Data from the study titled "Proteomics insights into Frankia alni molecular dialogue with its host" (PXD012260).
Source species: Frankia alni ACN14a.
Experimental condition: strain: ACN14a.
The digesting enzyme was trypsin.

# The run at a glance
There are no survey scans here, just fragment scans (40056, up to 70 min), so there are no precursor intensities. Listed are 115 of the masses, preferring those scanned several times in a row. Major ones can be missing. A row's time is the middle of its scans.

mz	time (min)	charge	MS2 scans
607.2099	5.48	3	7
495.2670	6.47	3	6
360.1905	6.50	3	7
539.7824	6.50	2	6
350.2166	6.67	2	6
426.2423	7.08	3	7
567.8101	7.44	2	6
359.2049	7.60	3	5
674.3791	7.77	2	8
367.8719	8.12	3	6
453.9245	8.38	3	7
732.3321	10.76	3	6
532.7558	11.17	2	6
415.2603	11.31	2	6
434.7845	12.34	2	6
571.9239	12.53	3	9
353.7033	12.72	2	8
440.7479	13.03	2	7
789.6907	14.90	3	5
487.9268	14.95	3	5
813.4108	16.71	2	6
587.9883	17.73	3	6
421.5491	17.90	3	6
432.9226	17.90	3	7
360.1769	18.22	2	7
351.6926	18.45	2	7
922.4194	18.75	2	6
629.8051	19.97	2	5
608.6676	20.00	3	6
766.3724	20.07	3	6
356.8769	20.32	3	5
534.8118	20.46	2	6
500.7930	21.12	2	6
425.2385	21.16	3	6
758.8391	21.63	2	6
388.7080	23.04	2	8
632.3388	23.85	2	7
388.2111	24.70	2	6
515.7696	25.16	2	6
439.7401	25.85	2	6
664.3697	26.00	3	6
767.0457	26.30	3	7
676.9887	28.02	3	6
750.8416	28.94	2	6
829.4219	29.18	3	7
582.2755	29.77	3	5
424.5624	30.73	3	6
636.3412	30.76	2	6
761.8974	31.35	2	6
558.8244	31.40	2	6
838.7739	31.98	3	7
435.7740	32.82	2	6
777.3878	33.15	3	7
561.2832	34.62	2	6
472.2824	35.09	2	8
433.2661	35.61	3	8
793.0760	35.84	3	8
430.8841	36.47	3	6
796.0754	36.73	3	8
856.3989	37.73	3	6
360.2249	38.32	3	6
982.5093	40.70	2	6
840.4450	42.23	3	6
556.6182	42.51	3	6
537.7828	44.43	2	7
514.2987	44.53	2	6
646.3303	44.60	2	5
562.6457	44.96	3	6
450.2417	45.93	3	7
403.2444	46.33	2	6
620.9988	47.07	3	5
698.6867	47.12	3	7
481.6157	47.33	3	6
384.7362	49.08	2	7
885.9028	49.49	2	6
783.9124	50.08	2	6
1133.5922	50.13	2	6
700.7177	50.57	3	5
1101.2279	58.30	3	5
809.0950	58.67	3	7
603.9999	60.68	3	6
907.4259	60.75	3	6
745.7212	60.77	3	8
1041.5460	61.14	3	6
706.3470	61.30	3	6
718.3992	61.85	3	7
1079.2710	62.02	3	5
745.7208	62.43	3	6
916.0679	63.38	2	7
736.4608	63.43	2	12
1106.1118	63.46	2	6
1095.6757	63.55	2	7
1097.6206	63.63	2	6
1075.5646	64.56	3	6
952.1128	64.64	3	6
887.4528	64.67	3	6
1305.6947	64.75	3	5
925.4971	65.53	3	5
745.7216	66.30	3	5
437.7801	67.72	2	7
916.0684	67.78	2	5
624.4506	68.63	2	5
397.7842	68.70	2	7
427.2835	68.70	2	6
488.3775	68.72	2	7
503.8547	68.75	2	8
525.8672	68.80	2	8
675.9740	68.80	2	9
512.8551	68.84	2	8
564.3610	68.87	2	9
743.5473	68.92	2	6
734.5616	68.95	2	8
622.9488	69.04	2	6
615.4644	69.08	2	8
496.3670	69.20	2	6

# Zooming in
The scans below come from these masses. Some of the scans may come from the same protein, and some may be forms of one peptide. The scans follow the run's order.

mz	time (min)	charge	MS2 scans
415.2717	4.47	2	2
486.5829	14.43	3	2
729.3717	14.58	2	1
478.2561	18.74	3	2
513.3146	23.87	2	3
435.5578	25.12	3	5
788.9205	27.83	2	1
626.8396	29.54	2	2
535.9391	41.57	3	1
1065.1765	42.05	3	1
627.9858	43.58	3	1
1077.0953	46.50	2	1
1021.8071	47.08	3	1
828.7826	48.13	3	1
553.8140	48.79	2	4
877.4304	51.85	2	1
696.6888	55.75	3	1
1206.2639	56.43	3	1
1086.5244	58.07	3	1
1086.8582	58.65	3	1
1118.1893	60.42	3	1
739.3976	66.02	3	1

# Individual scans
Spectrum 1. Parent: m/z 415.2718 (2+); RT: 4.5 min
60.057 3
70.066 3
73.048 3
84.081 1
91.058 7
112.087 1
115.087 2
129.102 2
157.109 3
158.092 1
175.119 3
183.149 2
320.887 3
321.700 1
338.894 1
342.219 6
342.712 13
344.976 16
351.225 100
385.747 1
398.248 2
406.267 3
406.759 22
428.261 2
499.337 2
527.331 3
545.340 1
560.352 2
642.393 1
Fragment annotation: 560.35 -> y5; 428.26 -> b4; 527.33 -> b5 +V; 342.22 -> b6++ +R; 129.10 -> y1-H2O; 499.34 -> a5; 406.27 -> p-H2O++; 406.76 -> p-NH3++; 84.08 -> imm(K-NH3); 112.09 -> imm(R-NH3)
Candidate: RLSAVRK (confidence 98%)
Protein: S-adenosylmethionine synthase (metK, Q0RF87)

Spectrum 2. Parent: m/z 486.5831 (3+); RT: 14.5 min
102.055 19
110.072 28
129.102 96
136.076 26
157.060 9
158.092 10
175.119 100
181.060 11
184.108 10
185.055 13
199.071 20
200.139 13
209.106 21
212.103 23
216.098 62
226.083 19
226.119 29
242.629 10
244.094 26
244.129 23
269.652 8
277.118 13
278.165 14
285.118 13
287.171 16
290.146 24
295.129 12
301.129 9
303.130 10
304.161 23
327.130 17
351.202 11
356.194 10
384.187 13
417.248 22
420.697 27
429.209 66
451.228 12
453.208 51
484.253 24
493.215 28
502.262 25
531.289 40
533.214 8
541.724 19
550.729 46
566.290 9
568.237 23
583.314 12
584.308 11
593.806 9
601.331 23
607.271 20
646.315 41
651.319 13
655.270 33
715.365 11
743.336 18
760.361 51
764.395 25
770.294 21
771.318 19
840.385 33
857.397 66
Fragment annotation: 175.12 -> y1 +R; 304.16 -> y2 +E; 417.25 -> y3 +I; 531.29 -> y4 +N; 646.32 -> y5 +D; 760.36 -> y6 +N; 429.21 -> y7++ +P; 200.14 -> b2 +AK; 287.17 -> b3 +S; 502.26 -> b5 +QS; 601.33 -> b6 +V; 158.09 -> y1-NH3; 743.34 -> y6-NH3; 840.39 -> y7-NH3; 420.70 -> y7-NH3++; 484.25 -> b5-H2O; 242.63 -> b5-H2O++; 583.31 -> b6-H2O; 584.31 -> b6-NH3; 184.11 -> internal-PN-CO; 212.10 -> internal-PN; 216.10 -> internal-SQ; 285.12 -> internal-SQS-H2O; 303.13 -> internal-SQS; 327.13 -> internal-PND; 102.06 -> imm(E)
Candidate: AKSQSVPNDNIER (confidence 98%)
Protein: Probable transcriptional regulatory protein FRAAL2138 (FRAAL2138, Q0RNU9)
Probable second peptide in the scan: NEIDKSDSDYDR, 3+, precursor 486.21. Ions: 244.09 -> b2; 290.15 -> y2; 453.21 -> y3; 568.24 -> y4; 655.27 -> y5; 770.29 -> y6

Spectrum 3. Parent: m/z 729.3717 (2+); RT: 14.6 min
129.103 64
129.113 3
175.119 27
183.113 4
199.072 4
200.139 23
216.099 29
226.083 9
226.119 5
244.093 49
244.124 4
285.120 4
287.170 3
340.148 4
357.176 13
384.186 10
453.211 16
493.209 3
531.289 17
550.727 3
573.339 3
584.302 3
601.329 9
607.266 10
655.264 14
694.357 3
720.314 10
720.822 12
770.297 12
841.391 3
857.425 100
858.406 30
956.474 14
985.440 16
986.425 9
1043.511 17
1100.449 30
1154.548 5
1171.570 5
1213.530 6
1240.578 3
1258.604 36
Same neutral mass as scan 2, at another charge and at about the same time. Shared peaks include that scan's b2, b3, b6, y1 and y4.
Fragment annotation: 175.12 -> y1 +R; 531.29 -> y4 +NIE; 956.47 -> y8; 1043.51 -> y9 +S; 1171.57 -> y10 +Q; 1258.60 -> y11 +S; 200.14 -> b2 +AK; 287.17 -> b3 +S; 601.33 -> b6 +QSV; 1154.55 -> y10-NH3; 183.11 -> b2-NH3; 584.30 -> b6-NH3; 573.34 -> a6; 216.10 -> internal-SQ; 129.11 -> imm(R)
Candidate: AKSQSVPNDNIER (confidence 99%)
Protein: Probable transcriptional regulatory protein FRAAL2138 (FRAAL2138, Q0RNU9)
Probable second peptide in the scan: NEIDKSDSDYDR, 2+, precursor 728.81. Ions: 244.09 -> b2; 357.18 -> b3; 453.21 -> y3; 655.26 -> y5; 770.30 -> y6; 1100.45 -> y9; 1213.53 -> y10

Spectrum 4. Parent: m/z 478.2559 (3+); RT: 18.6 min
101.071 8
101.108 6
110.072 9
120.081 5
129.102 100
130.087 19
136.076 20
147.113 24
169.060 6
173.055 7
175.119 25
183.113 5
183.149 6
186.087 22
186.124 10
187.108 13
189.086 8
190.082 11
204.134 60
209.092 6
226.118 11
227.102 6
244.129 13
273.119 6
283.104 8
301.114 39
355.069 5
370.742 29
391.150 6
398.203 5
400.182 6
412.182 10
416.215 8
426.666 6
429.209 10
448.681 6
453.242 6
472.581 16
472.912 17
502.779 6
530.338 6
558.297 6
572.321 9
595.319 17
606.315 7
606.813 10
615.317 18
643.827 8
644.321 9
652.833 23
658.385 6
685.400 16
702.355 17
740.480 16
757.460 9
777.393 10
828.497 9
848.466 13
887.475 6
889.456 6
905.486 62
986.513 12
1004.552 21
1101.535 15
Fragment annotation: 147.11 -> y1 +K; 204.13 -> y2 +G; 416.22 -> y4 +PD; 572.32 -> y5 +R; 685.40 -> y6 +L; 848.47 -> y7 +Y; 905.49 -> y8 +G; 453.24 -> y8++; 1004.55 -> y9 +V; 502.78 -> y9++; 595.32 -> y11++ +GQ; 652.83 -> y12++ +D; 244.13 -> b2 +KD; 429.21 -> b4 +GQ; 615.32 -> b11++; 643.83 -> b12++ +G; 129.10 -> y1-H2O; 130.09 -> y1-NH3; 186.12 -> y2-H2O; 187.11 -> y2-NH3; 398.20 -> y4-H2O; 887.48 -> y8-H2O; 558.30 -> y10-NH3++; 644.32 -> y12-NH3++; 226.12 -> b2-H2O; 227.10 -> b2-NH3; 412.18 -> b4-NH3; 606.32 -> b11-H2O++; 101.11 -> a1; 472.58 -> p-NH3+++; 173.06 -> internal-DG; 186.09 -> internal-GQ; 301.11 -> internal-DGQ; 400.18 -> internal-DGQV; 101.07 -> imm(Q); 136.08 -> imm(Y); 472.91 -> p-NH3+++ iso1; 606.81 -> b11-H2O++ iso1
Candidate: KDGQVGYLRPDGK (confidence 99%)
Protein: S-adenosylmethionine synthase (metK, Q0RF87)

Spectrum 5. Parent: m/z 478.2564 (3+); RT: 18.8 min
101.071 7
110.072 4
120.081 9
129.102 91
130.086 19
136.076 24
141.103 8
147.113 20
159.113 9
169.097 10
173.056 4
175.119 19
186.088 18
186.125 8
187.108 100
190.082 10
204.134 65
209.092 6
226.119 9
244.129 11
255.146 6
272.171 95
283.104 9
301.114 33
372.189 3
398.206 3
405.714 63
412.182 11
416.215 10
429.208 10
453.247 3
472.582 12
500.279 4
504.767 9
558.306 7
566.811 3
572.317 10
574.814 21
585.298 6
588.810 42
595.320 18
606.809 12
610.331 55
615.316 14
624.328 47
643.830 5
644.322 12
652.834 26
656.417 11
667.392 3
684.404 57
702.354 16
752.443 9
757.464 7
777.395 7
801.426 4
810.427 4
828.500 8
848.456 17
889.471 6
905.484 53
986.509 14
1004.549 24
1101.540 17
Same precursor as scan 4 and at about the same time. The peaks in common include that scan's y4, y5, y7, y8, y8++, y9, y11++ and y12++.
Fragment annotation: 147.11 -> y1 +K; 204.13 -> y2 +G; 416.22 -> y4 +PD; 572.32 -> y5 +R; 848.46 -> y7 +YL; 905.48 -> y8 +G; 453.25 -> y8++; 1004.55 -> y9 +V; 566.81 -> y10++ +Q; 595.32 -> y11++ +G; 652.83 -> y12++ +D; 244.13 -> b2 +KD; 429.21 -> b4 +GQ; 585.30 -> b6 +VG; 615.32 -> b11++; 643.83 -> b12++ +G; 129.10 -> y1-H2O; 130.09 -> y1-NH3; 186.13 -> y2-H2O; 187.11 -> y2-NH3; 398.21 -> y4-H2O; 667.39 -> y6-H2O; 644.32 -> y12-NH3++; 226.12 -> b2-H2O; 412.18 -> b4-NH3; 500.28 -> b9-H2O++; 606.81 -> b11-NH3++; 472.58 -> p-NH3+++; 173.06 -> internal-DG; 186.09 -> internal-GQ; 301.11 -> internal-DGQ; 101.07 -> imm(Q); 136.08 -> imm(Y)
Candidate: KDGQVGYLRPDGK (confidence 99%)
Protein: S-adenosylmethionine synthase (metK, Q0RF87)

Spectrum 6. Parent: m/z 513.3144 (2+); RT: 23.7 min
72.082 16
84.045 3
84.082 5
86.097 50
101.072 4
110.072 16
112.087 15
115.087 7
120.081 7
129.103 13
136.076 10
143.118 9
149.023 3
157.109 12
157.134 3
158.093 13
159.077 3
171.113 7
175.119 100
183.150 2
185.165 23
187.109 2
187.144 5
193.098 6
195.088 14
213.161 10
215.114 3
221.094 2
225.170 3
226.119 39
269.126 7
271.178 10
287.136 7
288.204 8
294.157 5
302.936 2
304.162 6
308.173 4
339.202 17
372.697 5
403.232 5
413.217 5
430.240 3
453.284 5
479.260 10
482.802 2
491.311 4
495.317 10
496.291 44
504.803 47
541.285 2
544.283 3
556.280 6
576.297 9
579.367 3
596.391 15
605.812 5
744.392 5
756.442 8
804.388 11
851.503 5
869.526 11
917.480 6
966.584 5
Fragment annotation: 175.12 -> y1 +R; 430.24 -> y4 +PTG; 544.28 -> y5 +N; 756.44 -> y7 +LV; 869.53 -> y8 +L; 596.39 -> b5; 851.50 -> b8 +PTG; 157.11 -> y1-H2O; 158.09 -> y1-NH3; 215.11 -> y2-NH3; 413.22 -> y4-NH3; 579.37 -> b5-NH3; 504.80 -> p-NH3++; 72.08 -> imm(V); 86.10 -> imm(L/I); 112.09 -> imm(R-NH3)
Candidate: RLLVNPTGR (confidence 99%)
Protein: S-adenosylmethionine synthase (metK, Q0RF87)

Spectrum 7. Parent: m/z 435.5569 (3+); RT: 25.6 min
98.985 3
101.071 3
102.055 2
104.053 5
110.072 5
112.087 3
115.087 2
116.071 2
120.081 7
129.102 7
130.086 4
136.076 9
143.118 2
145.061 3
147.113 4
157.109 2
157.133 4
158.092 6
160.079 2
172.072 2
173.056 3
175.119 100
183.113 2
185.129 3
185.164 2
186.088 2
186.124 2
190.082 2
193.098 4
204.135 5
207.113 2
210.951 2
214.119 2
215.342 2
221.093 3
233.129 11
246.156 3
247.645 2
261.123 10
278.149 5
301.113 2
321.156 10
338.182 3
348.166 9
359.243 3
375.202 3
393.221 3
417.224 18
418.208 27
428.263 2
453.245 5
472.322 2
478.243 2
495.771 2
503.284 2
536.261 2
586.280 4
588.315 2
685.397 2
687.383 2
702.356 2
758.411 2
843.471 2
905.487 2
Relative to scan 4, this peptide measures about 128.10 Da lighter. Recurring here: that scan's y1, y2, y6, y8 and y8++. Moved by the same mass: scan 4's b4 to 301.11 (b3 here).
Fragment annotation: 147.11 -> y1 +K; 204.14 -> y2 +G; 685.40 -> y6; 905.49 -> y8 +GY; 453.25 -> y8++; 173.06 -> b2 +DG; 301.11 -> b3 +Q; 129.10 -> y1-H2O; 130.09 -> y1-NH3; 186.12 -> y2-H2O; 278.15 -> y5-NH3++; 145.06 -> a2; 101.07 -> imm(Q); 112.09 -> imm(R-NH3); 136.08 -> imm(Y)
Candidate: DGQVGYLRPDGK (confidence 90%)
Protein: S-adenosylmethionine synthase (metK, Q0RF87)

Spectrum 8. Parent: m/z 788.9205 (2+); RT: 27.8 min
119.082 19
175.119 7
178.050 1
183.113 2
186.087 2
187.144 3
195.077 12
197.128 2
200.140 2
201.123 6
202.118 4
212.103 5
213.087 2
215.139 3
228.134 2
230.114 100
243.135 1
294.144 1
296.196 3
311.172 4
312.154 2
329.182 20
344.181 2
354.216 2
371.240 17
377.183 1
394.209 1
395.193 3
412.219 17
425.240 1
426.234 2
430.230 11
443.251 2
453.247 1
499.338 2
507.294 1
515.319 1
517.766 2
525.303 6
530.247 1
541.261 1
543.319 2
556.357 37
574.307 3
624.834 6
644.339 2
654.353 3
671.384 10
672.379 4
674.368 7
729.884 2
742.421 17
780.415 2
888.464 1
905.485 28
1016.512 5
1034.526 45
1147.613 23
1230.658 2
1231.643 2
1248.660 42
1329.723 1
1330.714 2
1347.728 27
Fragment annotation: 175.12 -> y1 +R; 371.24 -> y3 +PV; 499.34 -> y4 +K; 556.36 -> y5 +G; 671.38 -> y6 +D; 742.42 -> y7 +A; 905.49 -> y8 +Y; 453.25 -> y8++; 1034.53 -> y9 +E; 517.77 -> y9++; 1147.61 -> y10 +I; 574.31 -> y10++; 1248.66 -> y11 +T; 624.83 -> y11++; 1347.73 -> y12 +V; 674.37 -> y12++; 230.11 -> b2 +TQ; 329.18 -> b3 +V; 430.23 -> b4 +T; 543.32 -> b5 +I; 354.22 -> y3-NH3; 888.46 -> y8-NH3; 1016.51 -> y9-H2O; 1230.66 -> y11-H2O; 1231.64 -> y11-NH3; 1329.72 -> y12-H2O; 729.88 -> y13-NH3++; 212.10 -> b2-H2O; 213.09 -> b2-NH3; 311.17 -> b3-H2O; 312.15 -> b3-NH3; 412.22 -> b4-H2O; 525.30 -> b5-H2O; 654.35 -> b6-H2O; 202.12 -> a2; 515.32 -> a5; 780.42 -> p-NH3++; 183.11 -> internal-VT-H2O; 187.14 -> internal-TI-CO; 197.13 -> internal-PV; 200.14 -> internal-QV-CO; 201.12 -> internal-VT; 215.14 -> internal-TI; 228.13 -> internal-QV; 243.14 -> internal-IE; 344.18 -> internal-TIE; 443.25 -> internal-VTIE
Candidate: TQVTIEYADGKPVR (confidence 99%)
Protein: S-adenosylmethionine synthase (metK, Q0RF87)

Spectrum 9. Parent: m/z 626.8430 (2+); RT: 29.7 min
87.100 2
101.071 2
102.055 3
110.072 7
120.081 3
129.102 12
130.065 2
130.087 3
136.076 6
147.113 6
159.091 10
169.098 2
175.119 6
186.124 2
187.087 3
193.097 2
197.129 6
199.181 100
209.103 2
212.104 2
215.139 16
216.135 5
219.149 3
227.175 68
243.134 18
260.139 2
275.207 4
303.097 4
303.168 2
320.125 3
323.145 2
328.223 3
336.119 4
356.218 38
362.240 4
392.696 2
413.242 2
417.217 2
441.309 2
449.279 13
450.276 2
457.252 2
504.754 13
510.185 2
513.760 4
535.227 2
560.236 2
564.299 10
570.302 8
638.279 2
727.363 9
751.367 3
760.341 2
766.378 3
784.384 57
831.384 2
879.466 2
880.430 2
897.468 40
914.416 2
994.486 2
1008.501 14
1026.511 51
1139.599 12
Fragment annotation: 147.11 -> y1 +K; 275.21 -> y2 +K; 362.24 -> y3 +S; 564.30 -> y5 +DS; 727.36 -> y6 +Y; 784.38 -> y7 +G; 392.70 -> y7++; 897.47 -> y8 +I; 1026.51 -> y9 +E; 513.76 -> y9++; 1139.60 -> y10 +L; 570.30 -> y10++; 227.18 -> b2 +IL; 356.22 -> b3 +E; 129.10 -> y1-H2O; 130.09 -> y1-NH3; 766.38 -> y7-H2O; 879.47 -> y8-H2O; 1008.50 -> y9-H2O; 504.75 -> y9-H2O++; 199.18 -> a2; 328.22 -> a3; 215.14 -> internal-LE-CO; 216.14 -> internal-SK; 243.13 -> internal-LE; 303.17 -> internal-SSK; 336.12 -> internal-GYD; 413.24 -> internal-LEIG; 102.06 -> imm(E); 136.08 -> imm(Y)
Candidate: ILEIGYDSSKK (confidence 99%)
Protein: S-adenosylmethionine synthase (metK, Q0RF87)

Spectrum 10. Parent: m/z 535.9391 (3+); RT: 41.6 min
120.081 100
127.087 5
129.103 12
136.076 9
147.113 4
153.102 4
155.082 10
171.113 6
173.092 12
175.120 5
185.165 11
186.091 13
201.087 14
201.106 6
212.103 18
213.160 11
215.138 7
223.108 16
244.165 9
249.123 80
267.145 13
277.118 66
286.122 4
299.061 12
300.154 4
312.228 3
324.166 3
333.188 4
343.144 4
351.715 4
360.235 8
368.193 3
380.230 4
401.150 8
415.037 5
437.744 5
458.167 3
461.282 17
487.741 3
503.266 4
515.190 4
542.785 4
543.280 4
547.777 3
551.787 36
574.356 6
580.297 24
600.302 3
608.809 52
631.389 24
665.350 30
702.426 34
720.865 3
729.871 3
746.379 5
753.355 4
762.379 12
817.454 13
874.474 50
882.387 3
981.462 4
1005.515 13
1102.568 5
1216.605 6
Fragment annotation: 147.11 -> y1 +K; 360.24 -> y3 +GR; 461.28 -> y4 +T; 631.39 -> y6 +GL; 702.43 -> y7 +A; 351.72 -> y7++; 817.45 -> y8 +D; 874.47 -> y9 +G; 437.74 -> y9++; 1005.52 -> y10 +M; 503.27 -> y10++; 1102.57 -> y11 +P; 551.79 -> y11++; 580.30 -> y12++ +G; 1216.61 -> y13 +G; 608.81 -> y13++; 665.35 -> y14++ +I; 729.87 -> y15++ +E; 277.12 -> b2 +FE; 129.10 -> y1-H2O; 542.79 -> y11-H2O++; 720.87 -> y15-H2O++; 249.12 -> a2; 127.09 -> internal-GP-CO; 155.08 -> internal-GP; 171.11 -> internal-IG; 212.10 -> internal-GGP; 215.14 -> internal-LT; 286.12 -> internal-GPM; 300.15 -> internal-EIG; 343.14 -> internal-GGPM; 401.15 -> internal-PMGD; 120.08 -> imm(F)
Candidate: FEIGGPMGDAGLTGRK (confidence 99%)
Protein: S-adenosylmethionine synthase (metK, Q0RF87)

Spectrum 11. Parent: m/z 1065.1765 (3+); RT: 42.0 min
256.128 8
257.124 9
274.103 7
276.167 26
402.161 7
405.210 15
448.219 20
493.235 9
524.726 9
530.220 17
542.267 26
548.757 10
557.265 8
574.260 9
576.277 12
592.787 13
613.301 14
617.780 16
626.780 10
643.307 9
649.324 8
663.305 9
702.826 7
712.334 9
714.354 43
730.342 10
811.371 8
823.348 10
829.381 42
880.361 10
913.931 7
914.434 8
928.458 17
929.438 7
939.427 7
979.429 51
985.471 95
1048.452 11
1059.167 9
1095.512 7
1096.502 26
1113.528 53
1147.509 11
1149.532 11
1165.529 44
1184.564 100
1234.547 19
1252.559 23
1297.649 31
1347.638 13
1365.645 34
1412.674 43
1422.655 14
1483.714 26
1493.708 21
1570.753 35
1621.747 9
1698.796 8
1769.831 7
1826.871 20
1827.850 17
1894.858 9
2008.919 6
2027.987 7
Fragment annotation: 276.17 -> y2 +TR; 405.21 -> y3 +E; 542.27 -> y4 +H; 613.30 -> y5 +A; 714.35 -> y6 +T; 829.38 -> y7 +D; 928.46 -> y8 +V; 985.47 -> y9 +G; 493.24 -> y9++; 1113.53 -> y10 +Q; 557.27 -> y10++; 1184.56 -> y11 +A; 592.79 -> y11++; 1297.65 -> y12 +I; 649.32 -> y12++; 1412.67 -> y13 +D; 1483.71 -> y14 +A; 1570.75 -> y15 +S; 1698.80 -> y16 +Q; 1769.83 -> y17 +A; 1826.87 -> y18 +G; 913.93 -> y18++; 448.22 -> b4; 576.28 -> b6 +GA; 663.31 -> b7 +S; 823.35 -> b8 +C[Carbamidomethyl]; 880.36 -> b9 +G; 979.43 -> b10 +V; 1165.53 -> b12 +SV; 1252.56 -> b13 +S; 626.78 -> b13++; 1365.65 -> b14 +I; 1422.66 -> b15 +G; 1493.71 -> b16 +A; 1621.75 -> b17 +Q; 811.37 -> b17++; 1894.86 -> b20 +SAD; 1095.51 -> y10-H2O; 1096.50 -> y10-NH3; 548.76 -> y10-NH3++; 1048.45 -> b11-H2O; 524.73 -> b11-H2O++; 1147.51 -> b12-H2O; 574.26 -> b12-H2O++; 1234.55 -> b13-H2O; 617.78 -> b13-H2O++; 1347.64 -> b14-H2O; 702.83 -> b15-H2O++; 939.43 -> b20-NH3++; 257.12 -> internal-GAQ; 274.10 -> internal-SAD; 402.16 -> internal-QSAD; 914.43 -> y18++ iso1
Candidate: KGFDGASC[Carbamidomethyl]GVSVSIGAQSADIAQGVDTAHETR picked at isotope +2 (confidence 99%)
Protein: S-adenosylmethionine synthase (metK, Q0RF87)

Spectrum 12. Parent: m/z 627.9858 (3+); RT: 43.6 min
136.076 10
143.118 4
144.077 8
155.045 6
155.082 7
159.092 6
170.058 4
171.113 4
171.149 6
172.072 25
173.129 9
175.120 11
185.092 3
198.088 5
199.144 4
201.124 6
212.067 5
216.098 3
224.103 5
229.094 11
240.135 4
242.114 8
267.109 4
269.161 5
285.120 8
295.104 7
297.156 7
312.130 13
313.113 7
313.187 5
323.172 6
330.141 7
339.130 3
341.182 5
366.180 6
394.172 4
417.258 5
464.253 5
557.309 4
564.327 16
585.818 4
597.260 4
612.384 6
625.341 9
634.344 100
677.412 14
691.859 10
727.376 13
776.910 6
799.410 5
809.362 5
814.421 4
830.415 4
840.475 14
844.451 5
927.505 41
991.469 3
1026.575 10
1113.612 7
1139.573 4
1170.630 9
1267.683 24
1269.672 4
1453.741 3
Fragment annotation: 417.26 -> y3 +NRK; 564.33 -> y4 +F; 677.41 -> y5 +L; 840.48 -> y6 +Y; 927.51 -> y7 +S; 464.25 -> y7++; 1026.58 -> y8 +V; 1113.61 -> y9 +S; 557.31 -> y9++; 1170.63 -> y10 +G; 585.82 -> y10++; 1267.68 -> y11 +P; 634.34 -> y11++; 691.86 -> y12++ +D; 1453.74 -> y13 +A; 727.38 -> y13++; 776.91 -> y14++ +V; 172.07 -> b2 +NG; 229.09 -> b3 +G; 330.14 -> b4 +T; 625.34 -> y11-H2O++; 155.05 -> b2-NH3; 212.07 -> b3-NH3; 312.13 -> b4-H2O; 313.11 -> b4-NH3; 597.26 -> b7-H2O; 144.08 -> a2; 143.12 -> internal-VA-CO; 155.08 -> internal-PG; 171.11 -> internal-VA; 173.13 -> internal-TV-CO; 198.09 -> internal-GGT-H2O; 201.12 -> internal-TV; 216.10 -> internal-GGT; 224.10 -> internal-PGS-H2O; 242.11 -> internal-PGS; 341.18 -> internal-PGSV; 136.08 -> imm(Y)
Candidate: NGGTVADPGSVSYLFNRK (confidence 99%)
Protein: Probable transcriptional regulatory protein FRAAL2138 (FRAAL2138, Q0RNU9)

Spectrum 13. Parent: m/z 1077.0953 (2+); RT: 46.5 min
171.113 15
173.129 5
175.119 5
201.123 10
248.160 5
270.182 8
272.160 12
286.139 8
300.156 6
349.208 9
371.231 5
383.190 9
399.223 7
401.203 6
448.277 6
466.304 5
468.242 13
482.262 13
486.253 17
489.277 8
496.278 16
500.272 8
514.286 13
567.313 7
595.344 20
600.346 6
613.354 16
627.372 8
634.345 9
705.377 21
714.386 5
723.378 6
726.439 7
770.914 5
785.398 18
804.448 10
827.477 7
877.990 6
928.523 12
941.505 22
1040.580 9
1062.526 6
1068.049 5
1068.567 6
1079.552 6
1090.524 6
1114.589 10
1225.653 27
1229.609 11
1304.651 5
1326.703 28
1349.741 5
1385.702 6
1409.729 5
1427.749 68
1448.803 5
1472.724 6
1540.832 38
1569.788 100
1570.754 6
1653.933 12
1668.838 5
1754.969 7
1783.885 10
Fragment annotation: 248.16 -> y2 +TK; 349.21 -> y3 +T; 448.28 -> y4 +V; 634.35 -> y6 +GE; 705.38 -> y7 +A; 804.45 -> y8 +V; 941.51 -> y9 +H; 1040.58 -> y10 +V; 1225.65 -> y12 +GQ; 1326.70 -> y13 +T; 1427.75 -> y14 +T; 714.39 -> y14++; 1540.83 -> y15 +I; 770.91 -> y15++; 1653.93 -> y16 +L; 1754.97 -> y17 +T; 877.99 -> y17++; 171.11 -> b2 +VA; 270.18 -> b3 +V; 399.22 -> b4 +E; 500.27 -> b5 +T; 613.35 -> b6 +L; 726.44 -> b7 +I; 1349.74 -> b13; 1448.80 -> b14 +V; 1409.73 -> y14-H2O; 482.26 -> b5-H2O; 595.34 -> b6-H2O; 371.23 -> a4; 173.13 -> internal-VT-CO; 201.12 -> internal-VT; 286.14 -> internal-GEV; 300.16 -> internal-AVE; 401.20 -> internal-AVET
Candidate: VAVETLITTGQVHVAGEVTTK (confidence 99%)
Protein: S-adenosylmethionine synthase (metK, Q0RF87)

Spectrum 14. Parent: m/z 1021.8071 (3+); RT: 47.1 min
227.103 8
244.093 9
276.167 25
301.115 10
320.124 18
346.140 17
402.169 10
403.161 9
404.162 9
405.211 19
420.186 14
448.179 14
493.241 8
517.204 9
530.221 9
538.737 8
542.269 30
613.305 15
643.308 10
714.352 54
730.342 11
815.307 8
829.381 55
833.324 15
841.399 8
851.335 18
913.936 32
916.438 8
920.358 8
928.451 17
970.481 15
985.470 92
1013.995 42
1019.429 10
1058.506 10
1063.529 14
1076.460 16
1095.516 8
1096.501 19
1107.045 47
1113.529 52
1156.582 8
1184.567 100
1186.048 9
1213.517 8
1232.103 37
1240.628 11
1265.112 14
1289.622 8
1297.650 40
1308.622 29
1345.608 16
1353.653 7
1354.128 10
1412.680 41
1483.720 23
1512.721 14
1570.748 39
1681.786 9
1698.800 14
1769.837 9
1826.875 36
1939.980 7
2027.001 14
Fragment annotation: 276.17 -> y2 +TR; 405.21 -> y3 +E; 542.27 -> y4 +H; 613.31 -> y5 +A; 714.35 -> y6 +T; 829.38 -> y7 +D; 928.45 -> y8 +V; 985.47 -> y9 +G; 493.24 -> y9++; 1113.53 -> y10 +Q; 1184.57 -> y11 +A; 1297.65 -> y12 +I; 1412.68 -> y13 +D; 1483.72 -> y14 +A; 1570.75 -> y15 +S; 1698.80 -> y16 +Q; 1769.84 -> y17 +A; 1826.88 -> y18 +G; 913.94 -> y18++; 970.48 -> y19++ +I; 2027.00 -> y20 +S; 1014.00 -> y20++; 1063.53 -> y21++ +V; 1107.05 -> y22++ +S; 1156.58 -> y23++ +V; 1265.11 -> y25++ +C[Carbamidomethyl]G; 1308.62 -> y26++ +S; 320.12 -> b3 +GFD; 448.18 -> b5 +GA; 851.34 -> b9; 1095.52 -> y10-H2O; 1096.50 -> y10-NH3; 1681.79 -> y16-NH3; 841.40 -> y16-NH3++; 517.20 -> b6-H2O; 833.32 -> b9-H2O; 920.36 -> b10-H2O; 1019.43 -> b11-H2O; 420.19 -> a5; 244.09 -> internal-DGA; 404.16 -> internal-SC[Carbamidomethyl]GV
Candidate: GFDGASC[Carbamidomethyl]GVSVSIGAQSADIAQGVDTAHETR (confidence 99%)
Protein: S-adenosylmethionine synthase (metK, Q0RF87)

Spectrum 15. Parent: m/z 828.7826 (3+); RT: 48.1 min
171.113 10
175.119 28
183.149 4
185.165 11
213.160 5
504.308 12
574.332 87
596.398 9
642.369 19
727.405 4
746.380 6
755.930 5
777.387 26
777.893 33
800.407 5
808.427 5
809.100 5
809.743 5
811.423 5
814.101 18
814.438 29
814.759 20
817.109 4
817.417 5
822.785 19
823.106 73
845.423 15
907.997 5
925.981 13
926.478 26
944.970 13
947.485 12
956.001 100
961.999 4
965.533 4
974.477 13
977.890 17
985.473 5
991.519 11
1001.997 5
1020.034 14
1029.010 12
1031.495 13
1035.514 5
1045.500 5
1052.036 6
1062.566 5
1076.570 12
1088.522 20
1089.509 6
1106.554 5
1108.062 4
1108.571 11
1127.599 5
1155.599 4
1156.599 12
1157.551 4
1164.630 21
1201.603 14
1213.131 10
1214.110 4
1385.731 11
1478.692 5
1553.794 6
Fragment annotation: 175.12 -> y1 +R; 574.33 -> y6; 746.38 -> y8 +GD; 974.48 -> y10 +PM; 1031.50 -> y11 +G; 1088.52 -> y12 +G; 1201.60 -> y13 +I; 817.42 -> y16++ +RFE; 944.97 -> y19++ +PTG; 1002.00 -> y20++ +N; 1108.06 -> y22++ +LV; 1164.63 -> y23++ +L; 596.40 -> b5; 504.31 -> b9++; 642.37 -> b11++ +FE; 755.93 -> b14++ +IGG; 956.00 -> b18++; 991.52 -> b19++ +A; 1020.03 -> b20++ +G; 1076.57 -> b21++ +L; 1155.60 -> b23++ +TG; 947.49 -> b18-NH3++; 822.79 -> p-H2O+++; 823.11 -> p-NH3+++; 171.11 -> internal-IG; 185.17 -> internal-LV-CO; 213.16 -> internal-LV
Candidate: RLLVNPTGRFEIGGPMGDAGLTGR (confidence 90%)
Protein: S-adenosylmethionine synthase (metK, Q0RF87)

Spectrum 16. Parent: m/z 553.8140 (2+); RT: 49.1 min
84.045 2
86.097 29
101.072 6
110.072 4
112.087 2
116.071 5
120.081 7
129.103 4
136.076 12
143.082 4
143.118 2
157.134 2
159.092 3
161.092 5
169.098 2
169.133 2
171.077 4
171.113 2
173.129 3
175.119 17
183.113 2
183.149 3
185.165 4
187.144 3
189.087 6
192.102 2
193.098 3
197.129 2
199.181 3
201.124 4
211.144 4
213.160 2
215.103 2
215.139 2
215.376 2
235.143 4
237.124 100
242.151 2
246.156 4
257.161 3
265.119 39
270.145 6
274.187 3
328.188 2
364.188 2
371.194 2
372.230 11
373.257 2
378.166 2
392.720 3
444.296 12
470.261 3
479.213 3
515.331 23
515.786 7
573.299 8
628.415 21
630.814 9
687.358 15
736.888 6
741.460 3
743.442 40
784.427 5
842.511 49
Fragment annotation: 175.12 -> y1 +R; 274.19 -> y2 +V; 373.26 -> y3 +V; 444.30 -> y4 +A; 515.33 -> y5 +A; 628.42 -> y6 +I; 743.44 -> y7 +D; 842.51 -> y8 +V; 265.12 -> b2 +TY; 364.19 -> b3 +V; 479.21 -> b4 +D; 257.16 -> y2-NH3; 237.12 -> a2; 143.08 -> internal-AA; 143.12 -> internal-AV-CO; 171.11 -> internal-AV; 215.10 -> internal-VD; 242.15 -> internal-AAV; 328.19 -> internal-VDI; 371.19 -> internal-DIAA; 378.17 -> internal-YVD; 86.10 -> imm(L/I); 112.09 -> imm(R-NH3); 136.08 -> imm(Y)
Candidate: TYVDIAAVVR (confidence 99%)
Protein: S-adenosylmethionine synthase (metK, Q0RF87)

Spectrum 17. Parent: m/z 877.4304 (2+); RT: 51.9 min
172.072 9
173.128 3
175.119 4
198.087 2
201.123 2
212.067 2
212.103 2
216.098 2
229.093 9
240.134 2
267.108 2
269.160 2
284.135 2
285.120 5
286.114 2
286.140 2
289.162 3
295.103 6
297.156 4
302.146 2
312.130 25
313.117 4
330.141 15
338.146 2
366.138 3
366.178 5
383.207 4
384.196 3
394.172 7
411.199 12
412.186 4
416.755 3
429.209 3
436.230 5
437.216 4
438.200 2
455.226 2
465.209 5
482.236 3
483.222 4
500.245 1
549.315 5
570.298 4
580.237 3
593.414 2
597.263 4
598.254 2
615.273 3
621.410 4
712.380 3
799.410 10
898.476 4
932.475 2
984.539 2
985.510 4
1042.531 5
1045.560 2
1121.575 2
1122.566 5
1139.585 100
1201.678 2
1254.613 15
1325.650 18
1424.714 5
Against scan 12, the neutral mass is about 128.09 Da lighter. Shared peaks include scan 12's b2, b3 and b4. Shifted by that mass: that scan's y3 to 289.16 (y2 here), y4 to 436.23 (y3 here), y5 to 549.32 (y4 here), y6 to 712.38 (y5 here), y7 to 799.41 (y6 here).
Fragment annotation: 175.12 -> y1 +R; 289.16 -> y2 +N; 436.23 -> y3 +F; 549.32 -> y4 +L; 712.38 -> y5 +Y; 799.41 -> y6 +S; 898.48 -> y7 +V; 985.51 -> y8 +S; 1042.53 -> y9 +G; 1139.59 -> y10 +P; 570.30 -> y10++; 1254.61 -> y11 +D; 1325.65 -> y12 +A; 1424.71 -> y13 +V; 172.07 -> b2 +NG; 229.09 -> b3 +G; 330.14 -> b4 +T; 429.21 -> b5 +V; 500.25 -> b6 +A; 615.27 -> b7 +D; 1121.58 -> y10-H2O; 1122.57 -> y10-NH3; 212.07 -> b3-NH3; 312.13 -> b4-H2O; 313.12 -> b4-NH3; 411.20 -> b5-H2O; 412.19 -> b5-NH3; 482.24 -> b6-H2O; 483.22 -> b6-NH3; 597.26 -> b7-H2O; 302.15 -> a4; 173.13 -> internal-TV-CO; 198.09 -> internal-GGT-H2O; 201.12 -> internal-TV; 216.10 -> internal-GGT; 286.14 -> internal-VAD
Candidate: NGGTVADPGSVSYLFNR (confidence 99%)
Protein: Probable transcriptional regulatory protein FRAAL2138 (FRAAL2138, Q0RNU9)

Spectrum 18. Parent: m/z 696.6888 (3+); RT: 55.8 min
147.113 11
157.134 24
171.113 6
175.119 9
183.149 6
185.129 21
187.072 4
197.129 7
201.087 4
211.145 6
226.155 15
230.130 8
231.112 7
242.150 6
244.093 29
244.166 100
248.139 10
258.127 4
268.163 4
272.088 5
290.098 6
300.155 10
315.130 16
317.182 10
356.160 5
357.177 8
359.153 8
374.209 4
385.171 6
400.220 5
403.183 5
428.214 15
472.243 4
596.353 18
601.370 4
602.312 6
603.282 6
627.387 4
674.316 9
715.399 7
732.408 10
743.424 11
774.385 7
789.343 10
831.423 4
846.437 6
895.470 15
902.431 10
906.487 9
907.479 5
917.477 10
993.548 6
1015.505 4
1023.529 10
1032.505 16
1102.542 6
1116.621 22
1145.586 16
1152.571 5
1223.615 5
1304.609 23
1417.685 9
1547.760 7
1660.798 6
Fragment annotation: 147.11 -> y1 +K; 244.17 -> y2 +P; 602.31 -> y5 +KDD; 715.40 -> y6 +I; 846.44 -> y7 +M; 917.48 -> y8 +A; 1032.51 -> y9 +D; 1145.59 -> y10 +L; 1547.76 -> y14; 774.39 -> y14++; 185.13 -> b2 +IA; 300.16 -> b3 +D; 428.21 -> b4 +Q; 226.16 -> y2-H2O; 157.13 -> a2; 400.22 -> a4; 272.09 -> internal-SDS-H2O; 290.10 -> internal-SDS; 315.13 -> internal-ADQ; 357.18 -> internal-DQI; 359.15 -> internal-KDD; 403.18 -> internal-ISDS; 472.24 -> internal-IKDD
Candidate: IADQISDSILDAMIKDDPK (confidence 99%)
Protein: S-adenosylmethionine synthase (metK, Q0RF87)

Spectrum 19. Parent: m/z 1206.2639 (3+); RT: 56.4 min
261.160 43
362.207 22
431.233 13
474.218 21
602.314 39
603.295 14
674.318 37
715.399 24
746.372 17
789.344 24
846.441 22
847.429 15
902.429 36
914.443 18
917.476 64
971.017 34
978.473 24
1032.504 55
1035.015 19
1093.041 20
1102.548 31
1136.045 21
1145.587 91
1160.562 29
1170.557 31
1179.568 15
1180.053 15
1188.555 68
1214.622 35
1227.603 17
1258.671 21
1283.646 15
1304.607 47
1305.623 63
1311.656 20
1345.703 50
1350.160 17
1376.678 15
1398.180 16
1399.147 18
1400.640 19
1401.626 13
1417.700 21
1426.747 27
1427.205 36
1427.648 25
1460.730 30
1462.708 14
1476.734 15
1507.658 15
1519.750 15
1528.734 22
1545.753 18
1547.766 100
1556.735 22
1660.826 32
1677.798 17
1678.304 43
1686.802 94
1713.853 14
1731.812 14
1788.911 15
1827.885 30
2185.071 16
Fragment annotation: 474.22 -> y4; 602.31 -> y5 +K; 715.40 -> y6 +I; 846.44 -> y7 +M; 917.48 -> y8 +A; 1032.50 -> y9 +D; 1145.59 -> y10 +L; 1258.67 -> y11 +I; 1345.70 -> y12 +S; 1460.73 -> y13 +D; 1547.77 -> y14 +S; 1788.91 -> y16 +QI; 1214.62 -> y22++; 1311.66 -> y24++ +GH; 1519.75 -> y28++; 1678.30 -> y31++ +TSE; 261.16 -> b2 +LF; 362.21 -> b3 +T; 1188.56 -> b11; 1400.64 -> b13 +PD; 1528.73 -> b14 +K; 1827.89 -> b17 +IAD; 914.44 -> b17++; 978.47 -> b18++ +Q; 1035.02 -> b19++ +I; 1136.05 -> b21++ +SD; 1179.57 -> b22++ +S; 1350.16 -> b25++ +ILD; 1686.80 -> b31++; 1417.70 -> y26-H2O++; 431.23 -> b4-H2O; 746.37 -> b7-H2O; 847.43 -> b8-H2O; 1283.65 -> b24-H2O++; 1376.68 -> b26-H2O++; 1677.80 -> b31-H2O++; 1160.56 -> a11
Candidate: LFTSESVTEGHPDKIADQISDSILDAMIKDDPK picked at isotope +1 (confidence 99%)
Protein: S-adenosylmethionine synthase (metK, Q0RF87)

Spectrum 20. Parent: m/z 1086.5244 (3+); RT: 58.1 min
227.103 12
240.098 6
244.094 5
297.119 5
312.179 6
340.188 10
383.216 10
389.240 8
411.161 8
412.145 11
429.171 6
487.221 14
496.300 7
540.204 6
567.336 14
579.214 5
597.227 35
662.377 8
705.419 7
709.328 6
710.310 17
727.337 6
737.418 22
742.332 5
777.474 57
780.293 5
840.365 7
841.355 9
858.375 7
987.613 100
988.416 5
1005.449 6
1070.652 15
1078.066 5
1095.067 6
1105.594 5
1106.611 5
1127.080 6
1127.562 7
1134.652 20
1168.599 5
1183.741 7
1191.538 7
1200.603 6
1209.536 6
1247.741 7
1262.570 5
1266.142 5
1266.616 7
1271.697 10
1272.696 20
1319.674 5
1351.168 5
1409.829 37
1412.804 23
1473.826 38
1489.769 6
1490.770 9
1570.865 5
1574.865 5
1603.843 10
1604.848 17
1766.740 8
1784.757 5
Fragment annotation: 312.18 -> y2 +HR; 383.22 -> y3 +A; 496.30 -> y4 +L; 567.34 -> y5 +A; 777.47 -> y7 +PI; 389.24 -> y7++; 987.61 -> y9 +PL; 1134.65 -> y10 +M[Oxidation]; 1247.74 -> y11 +L; 1473.83 -> y13 +PE; 737.42 -> y13++; 1574.87 -> y14 +T; 1127.08 -> y20++; 1200.60 -> y21++ +F; 1351.17 -> y24++ +GLM; 429.17 -> b5; 727.34 -> b8 +QGL; 858.38 -> b9 +M; 1005.45 -> b10 +F; 1209.54 -> b12 +GF; 1784.76 -> b17; 1070.65 -> y10-CH4SO; 1183.74 -> y11-CH4SO; 1409.83 -> y13-CH4SO; 705.42 -> y13-CH4SO++; 1095.07 -> y20-CH4SO++; 1168.60 -> y21-CH4SO++; 240.10 -> b3-NH3; 297.12 -> b4-NH3; 411.16 -> b5-H2O; 412.15 -> b5-NH3; 540.20 -> b6-NH3; 597.23 -> b7-NH3; 709.33 -> b8-H2O; 710.31 -> b8-NH3; 840.37 -> b9-H2O; 841.36 -> b9-NH3; 988.42 -> b10-NH3; 1191.54 -> b12-H2O; 1262.57 -> b13-H2O; 1766.74 -> b17-H2O; 227.10 -> internal-PE; 244.09 -> internal-DQ; 340.19 -> internal-PEL; 487.22 -> internal-PELM[Oxidation]
Candidate: QGAGDQGLMFGFAC[Carbamidomethyl]DQTPELM[Oxidation]PLPIALAHR (confidence 99%)
Protein: S-adenosylmethionine synthase (metK, Q0RF87)

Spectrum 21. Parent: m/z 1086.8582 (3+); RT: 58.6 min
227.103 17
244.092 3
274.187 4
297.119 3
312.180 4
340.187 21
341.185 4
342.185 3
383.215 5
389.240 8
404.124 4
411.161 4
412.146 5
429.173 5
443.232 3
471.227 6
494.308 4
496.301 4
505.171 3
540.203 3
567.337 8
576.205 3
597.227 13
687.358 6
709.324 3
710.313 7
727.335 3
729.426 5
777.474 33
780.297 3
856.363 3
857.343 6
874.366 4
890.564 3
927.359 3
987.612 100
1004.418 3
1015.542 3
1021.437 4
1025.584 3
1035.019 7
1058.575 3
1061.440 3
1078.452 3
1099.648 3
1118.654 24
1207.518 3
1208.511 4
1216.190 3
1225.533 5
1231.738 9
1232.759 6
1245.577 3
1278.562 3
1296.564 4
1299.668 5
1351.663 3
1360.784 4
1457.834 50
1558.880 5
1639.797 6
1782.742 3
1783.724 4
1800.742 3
Fragment annotation: 312.18 -> y2 +HR; 383.22 -> y3 +A; 496.30 -> y4 +L; 567.34 -> y5 +A; 777.47 -> y7 +PI; 389.24 -> y7++; 890.56 -> y8 +L; 987.61 -> y9 +P; 494.31 -> y9++; 1118.65 -> y10 +M; 1231.74 -> y11 +L; 1360.78 -> y12 +E; 1457.83 -> y13 +P; 729.43 -> y13++; 1558.88 -> y14 +T; 429.17 -> b5; 727.34 -> b8 +QGL; 874.37 -> b9 +M[Oxidation]; 1021.44 -> b10 +F; 1078.45 -> b11 +G; 1225.53 -> b12 +F; 1296.56 -> b13 +A; 1800.74 -> b17; 297.12 -> b4-NH3; 411.16 -> b5-H2O; 412.15 -> b5-NH3; 540.20 -> b6-NH3; 597.23 -> b7-NH3; 709.32 -> b8-H2O; 710.31 -> b8-NH3; 856.36 -> b9-H2O; 857.34 -> b9-NH3; 1004.42 -> b10-NH3; 1061.44 -> b11-NH3; 1207.52 -> b12-H2O; 1208.51 -> b12-NH3; 1278.56 -> b13-H2O; 1782.74 -> b17-H2O; 1783.72 -> b17-NH3; 227.10 -> internal-PE; 244.09 -> internal-DQ; 340.19 -> internal-PEL; 342.19 -> internal-LMP; 404.12 -> internal-C[Carbamidomethyl]DQ; 471.23 -> internal-PELM; 505.17 -> internal-C[Carbamidomethyl]DQT
Candidate: QGAGDQGLM[Oxidation]FGFAC[Carbamidomethyl]DQTPELMPLPIALAHR picked at isotope +1 (confidence 98%)
Protein: S-adenosylmethionine synthase (metK, Q0RF87)

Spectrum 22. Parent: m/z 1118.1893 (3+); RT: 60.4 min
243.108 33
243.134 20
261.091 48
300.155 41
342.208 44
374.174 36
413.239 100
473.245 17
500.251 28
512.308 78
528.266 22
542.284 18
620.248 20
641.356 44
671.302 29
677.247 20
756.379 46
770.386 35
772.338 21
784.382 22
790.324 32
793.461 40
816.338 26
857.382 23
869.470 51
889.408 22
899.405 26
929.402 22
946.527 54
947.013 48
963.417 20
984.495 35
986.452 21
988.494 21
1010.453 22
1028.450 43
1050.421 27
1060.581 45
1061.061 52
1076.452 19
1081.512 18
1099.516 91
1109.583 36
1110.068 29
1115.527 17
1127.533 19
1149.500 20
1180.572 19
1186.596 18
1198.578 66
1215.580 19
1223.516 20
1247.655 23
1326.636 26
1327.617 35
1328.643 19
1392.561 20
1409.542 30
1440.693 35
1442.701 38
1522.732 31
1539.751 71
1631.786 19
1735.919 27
Fragment annotation: 342.21 -> b3 +LVE; 413.24 -> b4 +A; 512.31 -> b5 +V; 641.36 -> b6 +E; 756.38 -> b7 +D; 869.47 -> b8 +L; 984.50 -> b9 +D; 1099.52 -> b10 +D; 1198.58 -> b11 +V; 1326.64 -> b12 +Q; 1440.69 -> b13 +N; 1539.75 -> b14 +V; 1081.51 -> b10-H2O; 1180.57 -> b11-H2O; 1522.73 -> b14-NH3; 300.16 -> internal-VEA; 374.17 -> internal-MEL; 473.25 -> internal-VMEL
Candidate: LVEAVEDLDDVQNVWFNGDISDDVMELVSS (confidence 90%)
Protein: Probable transcriptional regulatory protein FRAAL2138 (FRAAL2138, Q0RNU9)
Probable second peptide in the scan: DIDRPFLMPIEDVFTITGR, 2+, precursor 1118.08. Ions: 500.25 -> b4; 793.46 -> y7; 988.49 -> b8; 1442.70 -> b12; 1735.92 -> y15

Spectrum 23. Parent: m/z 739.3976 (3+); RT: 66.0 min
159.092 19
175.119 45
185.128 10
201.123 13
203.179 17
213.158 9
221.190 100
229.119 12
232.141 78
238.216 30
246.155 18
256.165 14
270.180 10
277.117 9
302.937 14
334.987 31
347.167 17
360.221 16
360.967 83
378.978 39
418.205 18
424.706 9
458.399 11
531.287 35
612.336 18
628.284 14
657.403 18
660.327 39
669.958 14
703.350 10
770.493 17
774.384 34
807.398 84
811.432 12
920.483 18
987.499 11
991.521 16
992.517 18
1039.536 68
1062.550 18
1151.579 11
Fragment annotation: nothing assigned
Candidate: unidentified

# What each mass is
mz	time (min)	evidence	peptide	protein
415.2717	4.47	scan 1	RLSAVRK	metK
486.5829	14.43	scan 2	AKSQSVPNDNIER	FRAAL2138
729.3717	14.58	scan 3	AKSQSVPNDNIER	FRAAL2138
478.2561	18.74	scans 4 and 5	KDGQVGYLRPDGK	metK
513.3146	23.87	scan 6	RLLVNPTGR	metK
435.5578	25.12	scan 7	DGQVGYLRPDGK	metK
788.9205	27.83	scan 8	TQVTIEYADGKPVR	metK
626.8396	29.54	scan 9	ILEIGYDSSKK	metK
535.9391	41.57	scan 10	FEIGGPMGDAGLTGRK	metK
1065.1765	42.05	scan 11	KGFDGASC[Carbamidomethyl]GVSVSIGAQSADIAQGVDTAHETR picked at isotope +2	metK
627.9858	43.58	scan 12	NGGTVADPGSVSYLFNRK	FRAAL2138
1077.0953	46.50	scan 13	VAVETLITTGQVHVAGEVTTK	metK
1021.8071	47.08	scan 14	GFDGASC[Carbamidomethyl]GVSVSIGAQSADIAQGVDTAHETR	metK
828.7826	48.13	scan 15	RLLVNPTGRFEIGGPMGDAGLTGR	metK
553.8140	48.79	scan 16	TYVDIAAVVR	metK
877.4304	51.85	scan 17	NGGTVADPGSVSYLFNR	FRAAL2138
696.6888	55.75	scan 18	IADQISDSILDAMIKDDPK	metK
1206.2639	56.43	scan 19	LFTSESVTEGHPDKIADQISDSILDAMIKDDPK picked at isotope +1	metK
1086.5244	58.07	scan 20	QGAGDQGLMFGFAC[Carbamidomethyl]DQTPELM[Oxidation]PLPIALAHR	metK
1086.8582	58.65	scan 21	QGAGDQGLM[Oxidation]FGFAC[Carbamidomethyl]DQTPELMPLPIALAHR picked at isotope +1	metK
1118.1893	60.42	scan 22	LVEAVEDLDDVQNVWFNGDISDDVMELVSS	FRAAL2138
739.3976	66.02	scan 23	no label	-

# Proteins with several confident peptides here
- Scans 1, 4, 5, 6, 7, 8, 9, 10, 11, 13, 14, 15, 16, 18, 19, 20 and 21: 15 peptides of S-adenosylmethionine synthase (metK, Q0RF87). These scans cover residues 5-37, 40-70, 73-114, 126-155, 159-191 and 235-259 of its 398 residues.
- Scans 2, 3, 12, 17 and 22: 4 peptides of Probable transcriptional regulatory protein FRAAL2138 (FRAAL2138, Q0RNU9). These scans cover residues 56-68, 121-138 and 222-251 of its 251 residues.